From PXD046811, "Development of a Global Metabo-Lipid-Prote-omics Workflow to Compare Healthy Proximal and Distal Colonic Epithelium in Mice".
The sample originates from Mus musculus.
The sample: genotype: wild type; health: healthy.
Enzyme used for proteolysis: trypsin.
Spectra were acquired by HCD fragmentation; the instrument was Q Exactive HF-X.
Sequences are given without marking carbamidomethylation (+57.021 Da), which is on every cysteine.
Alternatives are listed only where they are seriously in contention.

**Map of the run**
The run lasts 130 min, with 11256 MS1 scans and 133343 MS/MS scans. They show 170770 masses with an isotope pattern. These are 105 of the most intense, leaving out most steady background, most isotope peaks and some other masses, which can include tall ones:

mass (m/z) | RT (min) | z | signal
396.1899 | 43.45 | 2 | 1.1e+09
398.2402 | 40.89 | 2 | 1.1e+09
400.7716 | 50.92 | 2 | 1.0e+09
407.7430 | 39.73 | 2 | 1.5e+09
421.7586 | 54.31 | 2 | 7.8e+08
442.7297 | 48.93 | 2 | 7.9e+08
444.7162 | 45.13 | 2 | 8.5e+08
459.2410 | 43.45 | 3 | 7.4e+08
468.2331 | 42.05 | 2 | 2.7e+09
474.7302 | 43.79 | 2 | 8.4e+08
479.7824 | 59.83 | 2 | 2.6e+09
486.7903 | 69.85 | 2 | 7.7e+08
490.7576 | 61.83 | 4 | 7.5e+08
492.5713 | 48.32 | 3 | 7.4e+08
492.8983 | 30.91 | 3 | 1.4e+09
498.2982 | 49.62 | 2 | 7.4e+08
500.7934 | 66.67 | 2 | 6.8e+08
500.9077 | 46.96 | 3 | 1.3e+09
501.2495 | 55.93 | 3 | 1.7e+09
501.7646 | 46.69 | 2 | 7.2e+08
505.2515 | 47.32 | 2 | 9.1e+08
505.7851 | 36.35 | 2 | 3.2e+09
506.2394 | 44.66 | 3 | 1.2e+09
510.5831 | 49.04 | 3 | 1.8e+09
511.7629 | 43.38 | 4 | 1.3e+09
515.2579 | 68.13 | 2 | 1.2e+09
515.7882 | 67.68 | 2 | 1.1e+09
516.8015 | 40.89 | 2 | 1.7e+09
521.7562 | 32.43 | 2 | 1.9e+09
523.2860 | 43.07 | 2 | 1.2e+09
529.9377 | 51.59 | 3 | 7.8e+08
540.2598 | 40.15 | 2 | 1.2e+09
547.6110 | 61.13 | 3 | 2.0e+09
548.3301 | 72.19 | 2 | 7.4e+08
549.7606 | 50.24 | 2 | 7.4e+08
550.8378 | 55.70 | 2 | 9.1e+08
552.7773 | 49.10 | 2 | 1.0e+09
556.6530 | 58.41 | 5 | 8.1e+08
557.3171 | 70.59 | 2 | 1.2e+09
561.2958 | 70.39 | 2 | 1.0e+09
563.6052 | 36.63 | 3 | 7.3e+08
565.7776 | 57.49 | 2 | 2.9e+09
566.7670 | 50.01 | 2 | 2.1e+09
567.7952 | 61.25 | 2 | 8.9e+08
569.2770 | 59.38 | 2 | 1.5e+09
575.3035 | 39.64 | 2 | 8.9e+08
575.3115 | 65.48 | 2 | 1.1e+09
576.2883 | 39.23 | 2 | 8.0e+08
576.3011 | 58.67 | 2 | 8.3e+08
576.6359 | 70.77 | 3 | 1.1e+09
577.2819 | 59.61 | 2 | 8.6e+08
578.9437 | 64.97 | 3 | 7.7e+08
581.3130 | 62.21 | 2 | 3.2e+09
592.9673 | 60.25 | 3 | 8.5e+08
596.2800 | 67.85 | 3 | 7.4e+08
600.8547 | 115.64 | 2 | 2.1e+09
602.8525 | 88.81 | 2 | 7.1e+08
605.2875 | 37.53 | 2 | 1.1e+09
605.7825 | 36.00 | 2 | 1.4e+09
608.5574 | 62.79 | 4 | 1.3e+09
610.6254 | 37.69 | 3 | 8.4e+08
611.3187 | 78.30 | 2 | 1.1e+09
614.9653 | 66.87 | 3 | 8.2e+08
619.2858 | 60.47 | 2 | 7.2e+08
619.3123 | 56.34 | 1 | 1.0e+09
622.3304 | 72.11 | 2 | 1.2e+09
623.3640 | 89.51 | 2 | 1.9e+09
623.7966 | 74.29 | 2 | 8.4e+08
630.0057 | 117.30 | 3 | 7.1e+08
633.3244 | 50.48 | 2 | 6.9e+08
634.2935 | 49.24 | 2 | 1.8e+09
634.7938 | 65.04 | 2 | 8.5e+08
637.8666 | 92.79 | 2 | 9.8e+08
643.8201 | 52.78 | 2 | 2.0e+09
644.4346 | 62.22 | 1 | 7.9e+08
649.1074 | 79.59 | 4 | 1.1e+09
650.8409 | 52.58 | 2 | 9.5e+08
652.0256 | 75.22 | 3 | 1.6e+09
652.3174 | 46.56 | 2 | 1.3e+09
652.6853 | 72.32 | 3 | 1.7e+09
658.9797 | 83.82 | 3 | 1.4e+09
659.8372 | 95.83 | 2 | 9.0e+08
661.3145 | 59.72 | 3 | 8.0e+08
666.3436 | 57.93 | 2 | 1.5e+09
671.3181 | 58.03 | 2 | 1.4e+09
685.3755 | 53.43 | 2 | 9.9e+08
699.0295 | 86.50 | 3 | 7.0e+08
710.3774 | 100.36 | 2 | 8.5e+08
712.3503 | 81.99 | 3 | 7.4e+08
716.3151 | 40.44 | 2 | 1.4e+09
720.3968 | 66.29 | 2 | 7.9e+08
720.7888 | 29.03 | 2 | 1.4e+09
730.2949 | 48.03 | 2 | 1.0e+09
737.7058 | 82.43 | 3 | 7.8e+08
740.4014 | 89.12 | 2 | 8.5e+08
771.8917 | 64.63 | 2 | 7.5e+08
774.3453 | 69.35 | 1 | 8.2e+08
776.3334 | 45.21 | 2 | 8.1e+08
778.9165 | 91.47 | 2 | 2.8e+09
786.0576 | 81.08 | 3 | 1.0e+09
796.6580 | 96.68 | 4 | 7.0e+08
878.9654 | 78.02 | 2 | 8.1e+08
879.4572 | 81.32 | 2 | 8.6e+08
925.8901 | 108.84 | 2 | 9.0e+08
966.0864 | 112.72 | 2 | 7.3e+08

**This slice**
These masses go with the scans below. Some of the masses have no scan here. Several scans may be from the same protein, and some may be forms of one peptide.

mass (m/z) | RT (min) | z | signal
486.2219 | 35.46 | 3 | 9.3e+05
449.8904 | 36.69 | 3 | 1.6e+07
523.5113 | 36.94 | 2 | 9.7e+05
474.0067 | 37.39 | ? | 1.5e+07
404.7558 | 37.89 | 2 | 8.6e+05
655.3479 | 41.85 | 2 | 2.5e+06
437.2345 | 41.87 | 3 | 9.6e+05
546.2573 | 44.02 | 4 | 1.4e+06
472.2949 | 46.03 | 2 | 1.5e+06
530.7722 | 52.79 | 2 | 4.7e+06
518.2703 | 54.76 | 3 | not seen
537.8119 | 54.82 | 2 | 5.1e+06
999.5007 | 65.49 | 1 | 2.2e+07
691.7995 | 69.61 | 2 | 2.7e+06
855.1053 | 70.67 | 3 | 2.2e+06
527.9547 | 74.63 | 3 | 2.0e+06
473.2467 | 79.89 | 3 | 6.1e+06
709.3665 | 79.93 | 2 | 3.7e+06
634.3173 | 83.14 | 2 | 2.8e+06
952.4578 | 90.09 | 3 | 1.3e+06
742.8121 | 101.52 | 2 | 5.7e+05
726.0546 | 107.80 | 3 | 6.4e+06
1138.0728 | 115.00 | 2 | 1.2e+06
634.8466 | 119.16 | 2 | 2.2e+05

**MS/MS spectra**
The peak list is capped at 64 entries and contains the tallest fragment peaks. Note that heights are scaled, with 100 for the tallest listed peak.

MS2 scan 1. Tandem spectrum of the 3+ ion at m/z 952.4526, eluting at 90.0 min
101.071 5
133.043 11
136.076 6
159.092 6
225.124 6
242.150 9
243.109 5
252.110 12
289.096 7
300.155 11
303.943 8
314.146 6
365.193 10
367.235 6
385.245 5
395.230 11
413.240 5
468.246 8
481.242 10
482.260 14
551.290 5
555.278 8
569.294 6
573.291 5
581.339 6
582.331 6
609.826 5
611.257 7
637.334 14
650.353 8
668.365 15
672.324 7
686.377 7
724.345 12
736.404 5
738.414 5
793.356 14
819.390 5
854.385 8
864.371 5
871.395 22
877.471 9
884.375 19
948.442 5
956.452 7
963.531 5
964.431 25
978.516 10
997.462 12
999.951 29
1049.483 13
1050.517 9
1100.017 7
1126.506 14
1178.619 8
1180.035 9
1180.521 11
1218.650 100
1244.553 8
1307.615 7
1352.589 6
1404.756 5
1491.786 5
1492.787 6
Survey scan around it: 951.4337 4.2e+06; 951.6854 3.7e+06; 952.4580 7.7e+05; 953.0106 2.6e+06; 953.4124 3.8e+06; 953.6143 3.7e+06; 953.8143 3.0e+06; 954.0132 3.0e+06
Explained peaks: no ion series assigned
Match: no reliable match
Seems to contain ions of: NHIMDLCIECQANQASATSEECTVAWGVCNHAFHFHCISR (5+, m/z 953.02): b2 252.110, b3 365.193, b5 611.257, y5 672.324, b6 724.345, y6 819.390, b7 884.375, y7 956.452, b8 997.462, b9 1126.506

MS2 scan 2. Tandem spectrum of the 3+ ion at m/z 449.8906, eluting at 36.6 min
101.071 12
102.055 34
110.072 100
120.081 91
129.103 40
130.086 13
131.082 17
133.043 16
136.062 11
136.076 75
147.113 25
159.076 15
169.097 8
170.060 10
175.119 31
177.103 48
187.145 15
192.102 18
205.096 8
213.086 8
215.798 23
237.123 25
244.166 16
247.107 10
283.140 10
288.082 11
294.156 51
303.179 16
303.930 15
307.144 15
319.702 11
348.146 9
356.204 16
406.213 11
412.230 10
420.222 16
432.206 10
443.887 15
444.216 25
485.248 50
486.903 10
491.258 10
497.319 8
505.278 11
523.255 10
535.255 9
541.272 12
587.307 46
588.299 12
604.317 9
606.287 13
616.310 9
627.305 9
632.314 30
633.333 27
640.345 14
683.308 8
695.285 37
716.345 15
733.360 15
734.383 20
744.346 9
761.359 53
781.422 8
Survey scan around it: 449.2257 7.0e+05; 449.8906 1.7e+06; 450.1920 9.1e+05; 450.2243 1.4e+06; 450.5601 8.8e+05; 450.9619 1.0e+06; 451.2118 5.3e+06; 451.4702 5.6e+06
Explained peaks:
175.119  y1
303.179  y2
587.307  y4
294.156  y4++
716.345  y5
432.206  y6++
356.204  b3
485.248  b4
632.314  b5
761.359  b6
604.317  a5
733.360  a6
443.887  precursor-H2O+++
444.216  precursor-NH3+++
101.071  imm Q
102.055  imm E
110.072  imm H
120.081  imm F
Match: RQAEFEHFQR
Match confidence: almost certain

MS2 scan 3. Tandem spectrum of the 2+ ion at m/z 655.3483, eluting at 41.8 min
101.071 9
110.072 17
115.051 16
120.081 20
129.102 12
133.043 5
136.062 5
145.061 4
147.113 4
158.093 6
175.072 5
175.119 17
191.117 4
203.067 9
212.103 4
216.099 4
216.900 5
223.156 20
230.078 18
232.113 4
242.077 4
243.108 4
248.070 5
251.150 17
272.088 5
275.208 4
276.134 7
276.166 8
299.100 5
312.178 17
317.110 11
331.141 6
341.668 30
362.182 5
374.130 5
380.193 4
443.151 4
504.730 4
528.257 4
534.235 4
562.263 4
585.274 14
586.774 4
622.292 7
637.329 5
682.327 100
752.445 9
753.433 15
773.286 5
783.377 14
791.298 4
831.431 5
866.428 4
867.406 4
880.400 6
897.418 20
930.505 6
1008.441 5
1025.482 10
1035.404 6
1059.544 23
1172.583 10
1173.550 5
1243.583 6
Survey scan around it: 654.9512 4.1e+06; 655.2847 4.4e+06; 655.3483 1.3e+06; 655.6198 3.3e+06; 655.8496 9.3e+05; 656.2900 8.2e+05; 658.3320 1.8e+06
Explained peaks:
175.119  y1
276.166  y2
831.431  y7
930.505  y8
1059.544  y9
251.150  b2
380.193  b3
158.093  y1-NH3
362.182  b3-H2O
223.156  a2
101.071  imm Q
110.072  imm H
Match: HIEVQVAQETR
Match confidence: almost certain
Looks chimeric with: GGDSGSCVAFQNTPGSEHR (3+, m/z 654.95): b2 115.051, b3 230.078, y2 312.178, b4 317.110, b5 374.130, y5 585.274, y6 682.327, y7 783.377, b9 791.298, y8 897.418, y9 1025.482, y11 1243.583

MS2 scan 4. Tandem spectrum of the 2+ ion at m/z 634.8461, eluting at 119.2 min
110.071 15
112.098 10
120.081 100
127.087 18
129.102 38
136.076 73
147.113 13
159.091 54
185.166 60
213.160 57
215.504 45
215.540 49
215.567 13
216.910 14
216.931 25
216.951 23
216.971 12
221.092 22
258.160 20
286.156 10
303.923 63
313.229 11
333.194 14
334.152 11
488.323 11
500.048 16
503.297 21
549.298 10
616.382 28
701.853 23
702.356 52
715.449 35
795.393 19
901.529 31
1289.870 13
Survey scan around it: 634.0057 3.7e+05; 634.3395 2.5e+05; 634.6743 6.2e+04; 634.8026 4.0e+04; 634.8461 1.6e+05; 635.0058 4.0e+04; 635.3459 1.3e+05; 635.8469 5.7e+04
Explained peaks:
147.113  y1
333.194  y2
503.297  y4
616.382  y5
715.449  y6
901.529  y7
221.092  b2
129.102  y1-H2O
120.081  imm F
136.076  imm Y
159.091  imm W
Match: YGFWVIGLWK
Match confidence: almost certain

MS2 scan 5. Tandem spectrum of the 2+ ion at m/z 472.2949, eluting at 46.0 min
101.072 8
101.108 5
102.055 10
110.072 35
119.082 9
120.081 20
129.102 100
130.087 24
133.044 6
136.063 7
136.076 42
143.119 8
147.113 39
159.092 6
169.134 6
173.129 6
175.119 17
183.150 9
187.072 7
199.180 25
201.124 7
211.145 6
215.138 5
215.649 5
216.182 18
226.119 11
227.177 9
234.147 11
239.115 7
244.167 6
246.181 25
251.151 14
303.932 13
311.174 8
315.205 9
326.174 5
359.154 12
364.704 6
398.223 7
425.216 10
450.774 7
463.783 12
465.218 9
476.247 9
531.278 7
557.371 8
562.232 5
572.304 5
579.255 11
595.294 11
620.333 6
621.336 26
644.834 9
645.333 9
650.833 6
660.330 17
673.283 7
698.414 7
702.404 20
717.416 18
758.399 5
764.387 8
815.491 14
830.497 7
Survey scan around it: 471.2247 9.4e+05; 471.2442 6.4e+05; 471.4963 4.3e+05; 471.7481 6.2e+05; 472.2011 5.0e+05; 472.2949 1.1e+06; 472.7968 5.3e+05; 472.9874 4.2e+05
Explained peaks:
147.113  y1
246.181  y2
702.404  y6
815.491  y7
698.414  b6
129.102  y1-H2O
130.087  y1-NH3
101.108  a1
463.783  precursor-NH3++
102.055  imm E
Match: KLEVVEVK
Match confidence: highly likely

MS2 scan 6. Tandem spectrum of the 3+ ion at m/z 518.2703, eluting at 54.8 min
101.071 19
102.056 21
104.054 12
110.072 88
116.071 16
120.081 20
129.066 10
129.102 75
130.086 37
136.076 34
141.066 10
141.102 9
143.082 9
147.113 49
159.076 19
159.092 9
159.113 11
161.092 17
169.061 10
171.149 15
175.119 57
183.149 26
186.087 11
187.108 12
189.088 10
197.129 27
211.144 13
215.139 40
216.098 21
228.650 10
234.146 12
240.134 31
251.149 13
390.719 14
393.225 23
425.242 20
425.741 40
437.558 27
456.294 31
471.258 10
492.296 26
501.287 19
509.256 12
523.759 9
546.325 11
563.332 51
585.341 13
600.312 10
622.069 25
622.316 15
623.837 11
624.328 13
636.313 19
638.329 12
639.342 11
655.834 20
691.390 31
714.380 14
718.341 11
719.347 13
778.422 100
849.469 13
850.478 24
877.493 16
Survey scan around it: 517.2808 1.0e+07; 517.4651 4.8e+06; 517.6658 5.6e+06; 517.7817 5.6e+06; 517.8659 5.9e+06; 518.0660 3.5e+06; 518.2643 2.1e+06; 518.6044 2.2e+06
Explained peaks:
175.119  y1
456.294  y4
228.650  y4++
585.341  y5
714.380  y6
655.834  y12++
437.558  y12+++
471.258  b5
102.056  imm E
Match: GKGDLPEAAEEPALR
Match confidence: highly likely

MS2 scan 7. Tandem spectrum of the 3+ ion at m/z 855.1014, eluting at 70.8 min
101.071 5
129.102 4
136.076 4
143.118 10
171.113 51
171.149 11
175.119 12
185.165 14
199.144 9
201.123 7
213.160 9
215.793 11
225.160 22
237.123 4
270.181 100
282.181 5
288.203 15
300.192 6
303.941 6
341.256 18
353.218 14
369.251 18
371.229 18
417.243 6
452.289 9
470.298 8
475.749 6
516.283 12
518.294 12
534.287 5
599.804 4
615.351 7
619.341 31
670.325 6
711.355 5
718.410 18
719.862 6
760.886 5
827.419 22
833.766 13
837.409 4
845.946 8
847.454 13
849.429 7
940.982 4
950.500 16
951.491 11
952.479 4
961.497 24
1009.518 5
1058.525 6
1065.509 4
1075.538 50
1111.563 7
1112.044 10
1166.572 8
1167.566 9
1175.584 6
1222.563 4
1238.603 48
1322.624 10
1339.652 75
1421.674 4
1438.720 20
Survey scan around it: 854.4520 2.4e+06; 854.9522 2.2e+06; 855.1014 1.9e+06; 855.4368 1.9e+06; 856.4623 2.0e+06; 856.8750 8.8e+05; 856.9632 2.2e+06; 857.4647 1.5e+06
Explained peaks:
950.500  y9
475.749  y9++
1065.509  y10
1166.572  y11
1111.563  y21++
1175.584  y22++
213.160  b2
599.804  b11++
129.102  y1-H2O
185.165  a2
101.071  imm Q
136.076  imm Y
1167.566  y11 13C
Match: IVQGDTEGRLEVVTDPTTNAGYVK at M+1
Match confidence: less likely

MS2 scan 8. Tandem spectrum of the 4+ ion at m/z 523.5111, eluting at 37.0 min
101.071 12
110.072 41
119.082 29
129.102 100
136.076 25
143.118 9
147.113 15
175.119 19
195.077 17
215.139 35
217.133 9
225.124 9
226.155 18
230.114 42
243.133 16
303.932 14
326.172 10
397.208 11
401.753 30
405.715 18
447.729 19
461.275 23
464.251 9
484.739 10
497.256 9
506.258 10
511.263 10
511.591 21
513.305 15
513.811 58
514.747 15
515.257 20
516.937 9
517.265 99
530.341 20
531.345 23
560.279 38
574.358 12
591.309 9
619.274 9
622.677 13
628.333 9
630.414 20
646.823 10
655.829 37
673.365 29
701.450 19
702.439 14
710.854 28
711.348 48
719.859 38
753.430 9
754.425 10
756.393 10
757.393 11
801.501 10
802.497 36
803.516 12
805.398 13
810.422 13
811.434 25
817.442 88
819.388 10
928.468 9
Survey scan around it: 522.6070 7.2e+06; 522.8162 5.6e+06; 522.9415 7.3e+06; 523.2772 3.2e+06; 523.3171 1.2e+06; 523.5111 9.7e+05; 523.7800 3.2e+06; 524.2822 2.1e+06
Explained peaks: no ion series assigned
Match: none found
Seems to contain ions of: KQEELQHLEQQR (3+, m/z 522.61): y1 175.119, y4 560.279, b5 628.333, y5 673.365, b6 756.393, y6 810.422

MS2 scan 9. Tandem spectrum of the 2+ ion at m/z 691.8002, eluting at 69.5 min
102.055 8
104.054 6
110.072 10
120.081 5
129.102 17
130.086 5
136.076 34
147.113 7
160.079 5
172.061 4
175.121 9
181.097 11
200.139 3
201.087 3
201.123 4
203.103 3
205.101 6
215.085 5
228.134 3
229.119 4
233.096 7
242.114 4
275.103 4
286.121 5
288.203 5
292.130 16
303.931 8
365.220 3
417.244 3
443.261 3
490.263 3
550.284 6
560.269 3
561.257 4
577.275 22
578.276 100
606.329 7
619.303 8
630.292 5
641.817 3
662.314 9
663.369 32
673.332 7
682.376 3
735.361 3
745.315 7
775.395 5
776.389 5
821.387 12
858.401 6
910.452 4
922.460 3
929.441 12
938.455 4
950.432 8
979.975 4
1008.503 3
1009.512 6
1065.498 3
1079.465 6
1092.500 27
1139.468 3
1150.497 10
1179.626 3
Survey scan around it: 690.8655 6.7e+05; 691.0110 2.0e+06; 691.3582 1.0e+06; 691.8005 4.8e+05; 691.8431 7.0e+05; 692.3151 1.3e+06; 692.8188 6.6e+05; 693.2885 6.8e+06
Explained peaks:
175.121  y1
288.203  y2
417.244  y3
619.303  y5
821.387  y7
950.432  y8
1079.465  y9
1150.497  y10
233.096  b2
215.085  b2-H2O
286.121  b3-H2O
205.101  a2
102.055  imm E
104.054  imm M
Match: MTAEEMASDELR
Match confidence: almost certain
Looks chimeric with: YQYAIDEYYR (2+, m/z 692.31): b2 292.130, y4 630.292, y5 745.315, y6 858.401, y7 929.441, y8 1092.500

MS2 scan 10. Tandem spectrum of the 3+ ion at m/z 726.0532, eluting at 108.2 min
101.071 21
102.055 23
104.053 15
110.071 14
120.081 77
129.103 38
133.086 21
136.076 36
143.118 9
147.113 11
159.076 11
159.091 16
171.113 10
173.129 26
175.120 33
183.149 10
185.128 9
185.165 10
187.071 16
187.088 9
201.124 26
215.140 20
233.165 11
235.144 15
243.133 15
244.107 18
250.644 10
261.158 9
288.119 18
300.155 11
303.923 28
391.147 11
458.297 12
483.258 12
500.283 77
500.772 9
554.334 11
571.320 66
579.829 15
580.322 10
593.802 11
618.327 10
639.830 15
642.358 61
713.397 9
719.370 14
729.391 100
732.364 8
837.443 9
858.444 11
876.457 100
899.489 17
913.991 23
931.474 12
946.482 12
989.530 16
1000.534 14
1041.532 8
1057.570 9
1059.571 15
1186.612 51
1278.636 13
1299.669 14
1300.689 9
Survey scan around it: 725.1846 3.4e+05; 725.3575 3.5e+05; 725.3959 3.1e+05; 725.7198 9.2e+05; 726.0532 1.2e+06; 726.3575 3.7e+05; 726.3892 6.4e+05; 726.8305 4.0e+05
Explained peaks:
175.120  y1
500.283  y4
250.644  y4++
571.320  y5
642.358  y6
729.391  y7
876.457  y8
989.530  y9
1059.571  y19++
244.107  b2
713.397  b6
899.489  b8
1000.534  b9
500.772  b9++
1057.570  b10
1186.612  b11
593.802  b11++
483.258  y4-NH3
858.444  y8-H2O
159.076  TG internal
173.129  VT-CO internal
187.071  GE internal
201.124  VT internal
215.140  EI-CO internal
233.165  IF-CO internal
243.133  EI internal
261.158  IF internal
288.119  TGE internal
300.155  GEI internal
102.055  imm E
120.081  imm F
159.091  imm W
Match: GWLKIDSVTGEIFSAAPLDR at M+1
Match confidence: almost certain

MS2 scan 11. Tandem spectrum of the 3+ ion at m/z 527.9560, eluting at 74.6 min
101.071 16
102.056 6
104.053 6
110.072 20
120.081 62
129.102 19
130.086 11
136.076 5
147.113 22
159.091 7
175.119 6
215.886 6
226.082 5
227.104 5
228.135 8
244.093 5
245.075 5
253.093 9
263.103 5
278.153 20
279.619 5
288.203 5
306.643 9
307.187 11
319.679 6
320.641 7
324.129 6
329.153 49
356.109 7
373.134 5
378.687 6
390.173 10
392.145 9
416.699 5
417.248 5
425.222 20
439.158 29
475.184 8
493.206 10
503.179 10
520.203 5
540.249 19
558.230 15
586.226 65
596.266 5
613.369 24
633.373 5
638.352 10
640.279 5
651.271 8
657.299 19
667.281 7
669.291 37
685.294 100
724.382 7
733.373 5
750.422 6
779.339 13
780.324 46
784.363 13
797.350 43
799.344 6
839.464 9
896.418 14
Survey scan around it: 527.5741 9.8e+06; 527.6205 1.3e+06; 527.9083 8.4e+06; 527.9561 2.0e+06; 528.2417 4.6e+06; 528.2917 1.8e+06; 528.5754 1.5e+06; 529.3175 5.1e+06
Explained peaks:
175.119  y1
288.203  y2
417.248  y3
613.369  y5
307.187  y5++
839.464  y7
244.093  b2
226.082  b2-H2O
724.382  b6-H2O
102.056  a1
159.091  imm W
Match: ENIWKAPEPVEIR at M+1
Match confidence: more likely than not

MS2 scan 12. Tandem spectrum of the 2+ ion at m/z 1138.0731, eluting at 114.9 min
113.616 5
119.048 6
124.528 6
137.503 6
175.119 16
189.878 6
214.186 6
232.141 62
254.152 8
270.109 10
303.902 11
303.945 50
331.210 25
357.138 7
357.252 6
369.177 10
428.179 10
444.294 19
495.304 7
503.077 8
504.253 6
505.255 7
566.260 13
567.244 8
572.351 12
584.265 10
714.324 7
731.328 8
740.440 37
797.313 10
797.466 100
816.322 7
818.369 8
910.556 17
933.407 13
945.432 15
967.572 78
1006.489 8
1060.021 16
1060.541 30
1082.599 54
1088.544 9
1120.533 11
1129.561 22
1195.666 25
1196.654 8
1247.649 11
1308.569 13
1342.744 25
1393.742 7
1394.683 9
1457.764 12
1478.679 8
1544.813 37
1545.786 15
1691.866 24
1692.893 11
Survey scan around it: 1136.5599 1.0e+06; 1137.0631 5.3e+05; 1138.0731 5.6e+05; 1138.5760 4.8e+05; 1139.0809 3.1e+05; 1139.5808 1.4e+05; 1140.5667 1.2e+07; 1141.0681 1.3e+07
Explained peaks:
175.119  y1
232.141  y2
331.210  y3
444.294  y4
572.351  y5
740.440  y7
797.466  y8
910.556  y9
967.572  y10
1082.599  y11
1195.666  y12
1342.744  y13
1457.764  y14
1544.813  y15
1691.866  y16
1060.021  y20++
1088.544  y21++
254.152  b3
369.177  b4
584.265  b6
731.328  b7
818.369  b8
933.407  b9
1308.569  b12
1478.679  b14
566.260  b6-H2O
567.244  b6-NH3
1129.561  precursor-NH3++
270.109  GPD internal
357.138  GPDS internal
428.179  PDSQ internal
Match: VGPDSQFSDFLDGLGPAQLVGR
Match confidence: almost certain

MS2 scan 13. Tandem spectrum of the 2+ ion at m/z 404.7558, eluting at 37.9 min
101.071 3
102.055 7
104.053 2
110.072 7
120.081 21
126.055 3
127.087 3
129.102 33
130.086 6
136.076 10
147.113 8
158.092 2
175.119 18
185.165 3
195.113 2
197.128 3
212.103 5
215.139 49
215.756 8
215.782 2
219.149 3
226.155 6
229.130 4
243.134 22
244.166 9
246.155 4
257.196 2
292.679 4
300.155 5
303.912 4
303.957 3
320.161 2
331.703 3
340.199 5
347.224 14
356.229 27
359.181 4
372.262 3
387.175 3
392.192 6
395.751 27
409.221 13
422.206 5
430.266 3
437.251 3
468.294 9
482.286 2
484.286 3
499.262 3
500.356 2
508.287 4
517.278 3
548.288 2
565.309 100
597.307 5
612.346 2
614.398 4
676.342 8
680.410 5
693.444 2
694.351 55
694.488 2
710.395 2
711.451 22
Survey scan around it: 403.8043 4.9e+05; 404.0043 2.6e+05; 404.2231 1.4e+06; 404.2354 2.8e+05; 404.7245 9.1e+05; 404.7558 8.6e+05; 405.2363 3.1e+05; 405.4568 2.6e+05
Explained peaks: no ion series assigned
Match: not identified
Seems to contain ions of: IEGVYAR (2+, m/z 404.22): y1 175.119, b2 243.134, y2 246.155, b3 300.155, y3 409.221, y4 508.287, y5 565.309, y6 694.351

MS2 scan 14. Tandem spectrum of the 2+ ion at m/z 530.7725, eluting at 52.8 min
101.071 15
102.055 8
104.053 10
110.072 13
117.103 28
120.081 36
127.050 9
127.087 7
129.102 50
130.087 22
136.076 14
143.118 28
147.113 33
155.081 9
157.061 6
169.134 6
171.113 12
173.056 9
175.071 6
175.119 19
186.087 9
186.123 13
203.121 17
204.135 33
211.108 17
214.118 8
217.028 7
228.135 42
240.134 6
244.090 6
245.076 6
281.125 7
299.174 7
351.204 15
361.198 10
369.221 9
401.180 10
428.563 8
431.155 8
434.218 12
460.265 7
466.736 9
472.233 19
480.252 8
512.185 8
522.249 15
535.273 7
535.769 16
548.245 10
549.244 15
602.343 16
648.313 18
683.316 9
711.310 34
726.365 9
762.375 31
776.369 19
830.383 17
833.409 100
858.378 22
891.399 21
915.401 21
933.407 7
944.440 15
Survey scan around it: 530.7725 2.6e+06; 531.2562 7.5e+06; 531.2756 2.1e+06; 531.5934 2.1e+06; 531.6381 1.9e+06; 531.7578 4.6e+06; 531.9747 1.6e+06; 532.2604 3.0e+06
Explained peaks:
175.119  y1
361.198  y2
460.265  y3
602.343  y5
762.375  y6
833.409  y7
228.135  b2
299.174  b3
944.440  y8-NH3
211.108  b2-NH3
683.316  b7-NH3
101.071  imm Q
Match: VQACAAVWR
Match confidence: almost certain
Looks chimeric with: ERDFYFGK (2+, m/z 531.26): y1 147.113, y2 204.135, y3 351.204, b3 401.180, b4 548.245, b5 711.310, b6 858.378, b7 915.401

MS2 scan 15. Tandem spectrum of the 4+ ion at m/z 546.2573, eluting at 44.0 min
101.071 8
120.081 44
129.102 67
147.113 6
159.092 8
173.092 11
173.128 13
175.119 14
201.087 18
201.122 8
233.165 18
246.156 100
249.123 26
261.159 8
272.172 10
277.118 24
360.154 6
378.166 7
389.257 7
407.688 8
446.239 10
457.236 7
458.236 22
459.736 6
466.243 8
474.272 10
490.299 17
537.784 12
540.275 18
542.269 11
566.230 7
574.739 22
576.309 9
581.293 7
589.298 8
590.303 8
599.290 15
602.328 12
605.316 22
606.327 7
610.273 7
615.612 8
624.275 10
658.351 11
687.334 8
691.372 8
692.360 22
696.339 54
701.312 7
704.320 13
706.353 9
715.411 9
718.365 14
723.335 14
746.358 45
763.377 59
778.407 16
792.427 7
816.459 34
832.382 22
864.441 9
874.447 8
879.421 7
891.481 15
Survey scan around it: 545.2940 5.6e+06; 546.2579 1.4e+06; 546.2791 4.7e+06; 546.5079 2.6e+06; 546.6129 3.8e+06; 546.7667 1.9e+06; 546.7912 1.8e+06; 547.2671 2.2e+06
Explained peaks:
175.119  y1
389.257  y3
490.299  y4
605.316  y5
692.360  y6
864.441  y8
574.739  b9++
624.275  b10++
746.358  y7-NH3
459.736  y9-NH3++
566.230  b9-NH3++
701.312  b12-H2O++
101.071  imm Q
159.092  imm W
Match: WSPHHNCTQVATASDTTLR
Match confidence: highly likely
Looks chimeric with: RQQEGFKGTFPDAR (3+, m/z 546.28): y2 246.156, y4 458.236, b4 542.269, b5 599.290, y6 706.353, y7 763.377

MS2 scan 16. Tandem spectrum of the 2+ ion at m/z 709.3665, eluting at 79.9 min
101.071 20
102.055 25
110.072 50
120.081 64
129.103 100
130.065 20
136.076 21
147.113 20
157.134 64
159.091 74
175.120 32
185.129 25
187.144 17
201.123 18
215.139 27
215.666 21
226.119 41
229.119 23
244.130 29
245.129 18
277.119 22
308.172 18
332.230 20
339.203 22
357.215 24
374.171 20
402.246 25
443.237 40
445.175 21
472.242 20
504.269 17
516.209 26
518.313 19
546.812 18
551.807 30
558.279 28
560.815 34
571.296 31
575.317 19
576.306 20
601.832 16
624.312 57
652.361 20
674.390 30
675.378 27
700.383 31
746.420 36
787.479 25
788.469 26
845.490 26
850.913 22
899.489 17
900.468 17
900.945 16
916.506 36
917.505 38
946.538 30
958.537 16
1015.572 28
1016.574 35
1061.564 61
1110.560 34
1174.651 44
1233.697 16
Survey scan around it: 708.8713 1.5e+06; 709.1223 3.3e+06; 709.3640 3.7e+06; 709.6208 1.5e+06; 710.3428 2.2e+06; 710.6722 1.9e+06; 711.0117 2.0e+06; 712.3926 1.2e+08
Explained peaks:
175.120  y1
402.246  y4
1110.560  y10
624.312  y11++
308.172  b3
102.055  imm E
110.072  imm H
120.081  imm F
Match: VAHGEFFIDGLGR
Match confidence: highly likely
Looks chimeric with: DKLDTVVEFPVR (2+, m/z 709.39): b2 244.130, b3 357.215, b4 472.242, y4 518.313, y6 746.420, y7 845.490, b8 900.468, y8 946.538, y9 1061.564, y10 1174.651

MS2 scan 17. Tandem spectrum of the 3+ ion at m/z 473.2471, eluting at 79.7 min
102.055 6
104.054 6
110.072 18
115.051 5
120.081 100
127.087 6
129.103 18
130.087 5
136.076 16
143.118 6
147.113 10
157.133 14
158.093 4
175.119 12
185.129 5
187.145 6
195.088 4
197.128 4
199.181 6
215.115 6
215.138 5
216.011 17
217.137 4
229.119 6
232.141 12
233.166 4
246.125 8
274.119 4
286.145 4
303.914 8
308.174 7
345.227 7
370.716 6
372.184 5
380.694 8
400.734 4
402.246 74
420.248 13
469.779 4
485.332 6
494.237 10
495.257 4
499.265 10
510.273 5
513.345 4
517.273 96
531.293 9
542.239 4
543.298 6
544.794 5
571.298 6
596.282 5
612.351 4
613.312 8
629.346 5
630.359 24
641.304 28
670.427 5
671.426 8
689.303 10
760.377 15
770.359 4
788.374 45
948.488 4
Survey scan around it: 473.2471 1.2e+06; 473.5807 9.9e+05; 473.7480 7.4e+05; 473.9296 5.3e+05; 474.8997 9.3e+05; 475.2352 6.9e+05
Same neutral mass as scan 16, at another charge and at about the same time. The peaks in common include that scan's b3, y1 and y4.
Explained peaks:
175.119  y1
232.141  y2
345.227  y3
402.246  y4
517.273  y5
630.359  y6
308.174  b3
494.237  b5
641.304  b6
788.374  b7
158.093  y1-NH3
215.115  y2-NH3
499.265  y5-H2O
612.351  y6-H2O
770.359  b7-H2O
143.118  a2
613.312  a6
760.377  a7
195.088  HG internal
229.119  ID internal
102.055  imm E
110.072  imm H
120.081  imm F
Match: VAHGEFFIDGLGR
Match confidence: almost certain

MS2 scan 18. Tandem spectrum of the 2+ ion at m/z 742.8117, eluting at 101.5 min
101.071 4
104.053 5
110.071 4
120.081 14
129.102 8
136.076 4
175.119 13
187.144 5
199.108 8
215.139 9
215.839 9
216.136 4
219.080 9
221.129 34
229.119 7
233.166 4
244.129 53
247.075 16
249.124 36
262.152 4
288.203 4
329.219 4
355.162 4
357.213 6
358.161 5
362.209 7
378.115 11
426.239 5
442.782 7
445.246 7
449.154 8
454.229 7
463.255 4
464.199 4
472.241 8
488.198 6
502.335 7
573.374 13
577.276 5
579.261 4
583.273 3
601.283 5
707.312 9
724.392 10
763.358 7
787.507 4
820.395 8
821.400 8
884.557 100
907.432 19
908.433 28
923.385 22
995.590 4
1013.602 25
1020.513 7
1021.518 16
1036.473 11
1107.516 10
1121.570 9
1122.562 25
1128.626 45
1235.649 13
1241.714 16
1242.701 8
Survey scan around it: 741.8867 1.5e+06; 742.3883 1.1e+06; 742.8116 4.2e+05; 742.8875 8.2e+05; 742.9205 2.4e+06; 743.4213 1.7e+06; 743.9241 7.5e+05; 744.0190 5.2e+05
Explained peaks:
175.119  y1
464.199  y3
577.276  y4
763.358  y5
923.385  y6
1036.473  y7
1107.516  y8
247.075  b2
378.115  b3
449.154  b4
219.080  a2
104.053  imm M
Match: DMMAICWLCER
Match confidence: almost certain
Looks chimeric with: SGVLDEPTIATILR (2+, m/z 742.92): b3 244.129, y2 288.203, b4 357.213, b5 472.241, y4 502.335, y5 573.374, b6 601.283, y7 787.507, y8 884.557, y9 1013.602, y10 1128.626, y11 1241.714

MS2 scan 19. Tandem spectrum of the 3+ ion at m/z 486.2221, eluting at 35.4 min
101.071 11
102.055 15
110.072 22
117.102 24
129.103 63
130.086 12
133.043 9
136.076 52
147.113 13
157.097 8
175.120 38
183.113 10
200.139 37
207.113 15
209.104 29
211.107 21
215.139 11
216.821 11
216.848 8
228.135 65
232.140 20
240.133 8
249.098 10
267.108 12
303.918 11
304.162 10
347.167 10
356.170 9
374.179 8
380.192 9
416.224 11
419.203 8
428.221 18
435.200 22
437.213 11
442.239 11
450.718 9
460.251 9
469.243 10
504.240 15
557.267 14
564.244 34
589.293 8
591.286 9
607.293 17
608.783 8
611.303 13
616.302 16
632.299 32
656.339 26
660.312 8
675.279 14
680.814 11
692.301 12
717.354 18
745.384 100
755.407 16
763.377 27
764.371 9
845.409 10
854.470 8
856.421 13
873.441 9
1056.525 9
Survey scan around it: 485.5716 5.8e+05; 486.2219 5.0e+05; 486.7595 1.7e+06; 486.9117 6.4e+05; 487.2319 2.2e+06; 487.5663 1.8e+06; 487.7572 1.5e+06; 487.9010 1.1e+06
Explained peaks:
175.120  y1
304.162  y2
435.200  y3
564.244  y4
692.301  y5
267.108  b2
380.192  b3
437.213  b4
591.286  b6
675.279  y5-NH3
249.098  b2-H2O
419.203  b4-H2O
660.312  b7-H2O
102.055  a1
101.071  imm Q
110.072  imm H
Match: EHLGPGSSQEMER
Match confidence: almost certain

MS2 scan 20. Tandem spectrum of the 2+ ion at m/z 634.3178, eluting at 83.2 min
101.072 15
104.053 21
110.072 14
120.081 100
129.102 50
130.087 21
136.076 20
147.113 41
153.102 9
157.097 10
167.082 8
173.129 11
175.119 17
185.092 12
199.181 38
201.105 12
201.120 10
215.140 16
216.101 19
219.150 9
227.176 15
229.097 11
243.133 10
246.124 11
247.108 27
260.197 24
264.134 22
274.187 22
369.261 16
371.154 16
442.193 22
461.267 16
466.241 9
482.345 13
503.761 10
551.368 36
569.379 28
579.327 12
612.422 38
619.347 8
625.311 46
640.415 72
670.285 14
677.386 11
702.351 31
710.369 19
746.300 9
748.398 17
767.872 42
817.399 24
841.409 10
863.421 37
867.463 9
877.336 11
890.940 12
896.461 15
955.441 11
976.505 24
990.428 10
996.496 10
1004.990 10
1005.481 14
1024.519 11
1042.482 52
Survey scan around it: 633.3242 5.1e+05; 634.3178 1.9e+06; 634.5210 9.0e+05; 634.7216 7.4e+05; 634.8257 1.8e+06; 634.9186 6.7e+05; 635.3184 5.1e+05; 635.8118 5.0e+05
Explained peaks:
147.113  y1
260.197  y2
619.347  y5
748.398  y6
863.421  y7
976.505  y8
129.102  y1-H2O
130.087  y1-NH3
746.300  b6-H2O
877.336  b7-H2O
990.428  b8-H2O
101.072  a1
264.134  a2
625.311  precursor-H2O++
104.053  imm M
136.076  imm Y
Match: QYLDEDMLLK
Match confidence: almost certain
Looks chimeric with: LLSNMMLQYR (2+, m/z 634.83): y1 175.119, b2 227.176, y3 466.241, y4 579.327, y5 710.369, y6 841.409, y8 1042.482

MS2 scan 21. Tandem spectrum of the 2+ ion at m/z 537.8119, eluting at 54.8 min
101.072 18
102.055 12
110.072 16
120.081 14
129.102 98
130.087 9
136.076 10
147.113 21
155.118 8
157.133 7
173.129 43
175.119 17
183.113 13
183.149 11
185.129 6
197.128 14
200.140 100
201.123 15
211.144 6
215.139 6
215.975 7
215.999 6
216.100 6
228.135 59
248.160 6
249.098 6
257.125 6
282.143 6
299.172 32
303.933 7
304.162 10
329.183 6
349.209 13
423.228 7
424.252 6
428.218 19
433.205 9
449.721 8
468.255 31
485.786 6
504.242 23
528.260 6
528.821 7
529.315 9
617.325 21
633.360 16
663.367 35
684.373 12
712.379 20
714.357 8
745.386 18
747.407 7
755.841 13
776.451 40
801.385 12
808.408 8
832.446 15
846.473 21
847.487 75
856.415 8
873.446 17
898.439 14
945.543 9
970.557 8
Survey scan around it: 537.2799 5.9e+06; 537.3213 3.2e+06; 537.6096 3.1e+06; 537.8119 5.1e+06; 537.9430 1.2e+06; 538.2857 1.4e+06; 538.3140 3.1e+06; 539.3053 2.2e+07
Explained peaks:
147.113  y1
248.160  y2
349.209  y3
663.367  y6
776.451  y7
847.487  y8
424.252  y8++
228.135  b2
299.172  b3
129.102  y1-H2O
130.087  y1-NH3
282.143  b3-NH3
200.140  a2
101.072  imm Q
Match: NLAISQVTTK
Match confidence: almost certain
Looks chimeric with: SLQQLAEER (2+, m/z 537.28): y1 175.119, b2 201.123, y2 304.162, b3 329.183, y3 433.205, y4 504.242, y5 617.325, y6 745.386, y7 873.446

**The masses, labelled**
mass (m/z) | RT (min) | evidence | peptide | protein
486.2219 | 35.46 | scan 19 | EHLGPGSSQEMER | Scg2
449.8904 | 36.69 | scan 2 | RQAEFEHFQR | B4galnt2
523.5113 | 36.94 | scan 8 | unassigned | -
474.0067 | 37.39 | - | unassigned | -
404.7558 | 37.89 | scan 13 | unassigned | -
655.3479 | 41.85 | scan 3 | HIEVQVAQETR | Spag9
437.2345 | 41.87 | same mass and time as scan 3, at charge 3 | HIEVQVAQETR | Spag9
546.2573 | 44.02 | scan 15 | WSPHHNCTQVATASDTTLR | Eipr1
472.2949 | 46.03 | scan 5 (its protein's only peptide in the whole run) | KLEVVEVK | Ptprm (rests on one peptide)
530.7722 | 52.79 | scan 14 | VQACAAVWR | Eipr1
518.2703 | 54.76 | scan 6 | GKGDLPEAAEEPALR | Bnip5
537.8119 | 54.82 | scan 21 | NLAISQVTTK | B4galnt2
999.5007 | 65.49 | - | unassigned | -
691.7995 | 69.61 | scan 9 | MTAEEMASDELR | Tcea3
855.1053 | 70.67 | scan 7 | IVQGDTEGRLEVVTDPTTNAGYVK at M+1 (only a guess) | Cdh17, if the peptide is right
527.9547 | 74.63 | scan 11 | ENIWKAPEPVEIR at M+1 (uncertain) | Cdh17, if the peptide is right
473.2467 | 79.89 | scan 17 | VAHGEFFIDGLGR | B4galnt2
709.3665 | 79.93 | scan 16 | VAHGEFFIDGLGR | B4galnt2
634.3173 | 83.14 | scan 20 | QYLDEDMLLK | Scg2
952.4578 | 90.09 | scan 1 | unassigned | -
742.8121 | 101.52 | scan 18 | DMMAICWLCER | Trim12c
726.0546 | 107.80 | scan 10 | GWLKIDSVTGEIFSAAPLDR at M+1 | Cdh17
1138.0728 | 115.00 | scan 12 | VGPDSQFSDFLDGLGPAQLVGR | Rims1
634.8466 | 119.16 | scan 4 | YGFWVIGLWK | Trim12c

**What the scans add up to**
- Scans 2, 16, 17 and 21: 3 peptides of Beta-1,4 N-acetylgalactosaminyltransferase 2 (B4galnt2, Q09199). These scans cover residues 112-121, 329-338 and 439-451 of its 510 residues.
- Scans 4 and 18: 2 peptides of Tripartite motif-containing 12C (Trim12c, D3Z3L3). These scans cover residues 110-120 and 403-412 of its 497 residues.
- Scans 14 and 15: 2 peptides of EARP and GARP complex-interacting protein 1 (Eipr1, Q8K0G5). These scans cover residues 92-100 and 192-210 of its 386 residues.
- Scans 19 and 20: 2 peptides of Secretogranin-2 (Scg2, Q03517). These scans cover residues 549-561 and 583-592 of its 617 residues.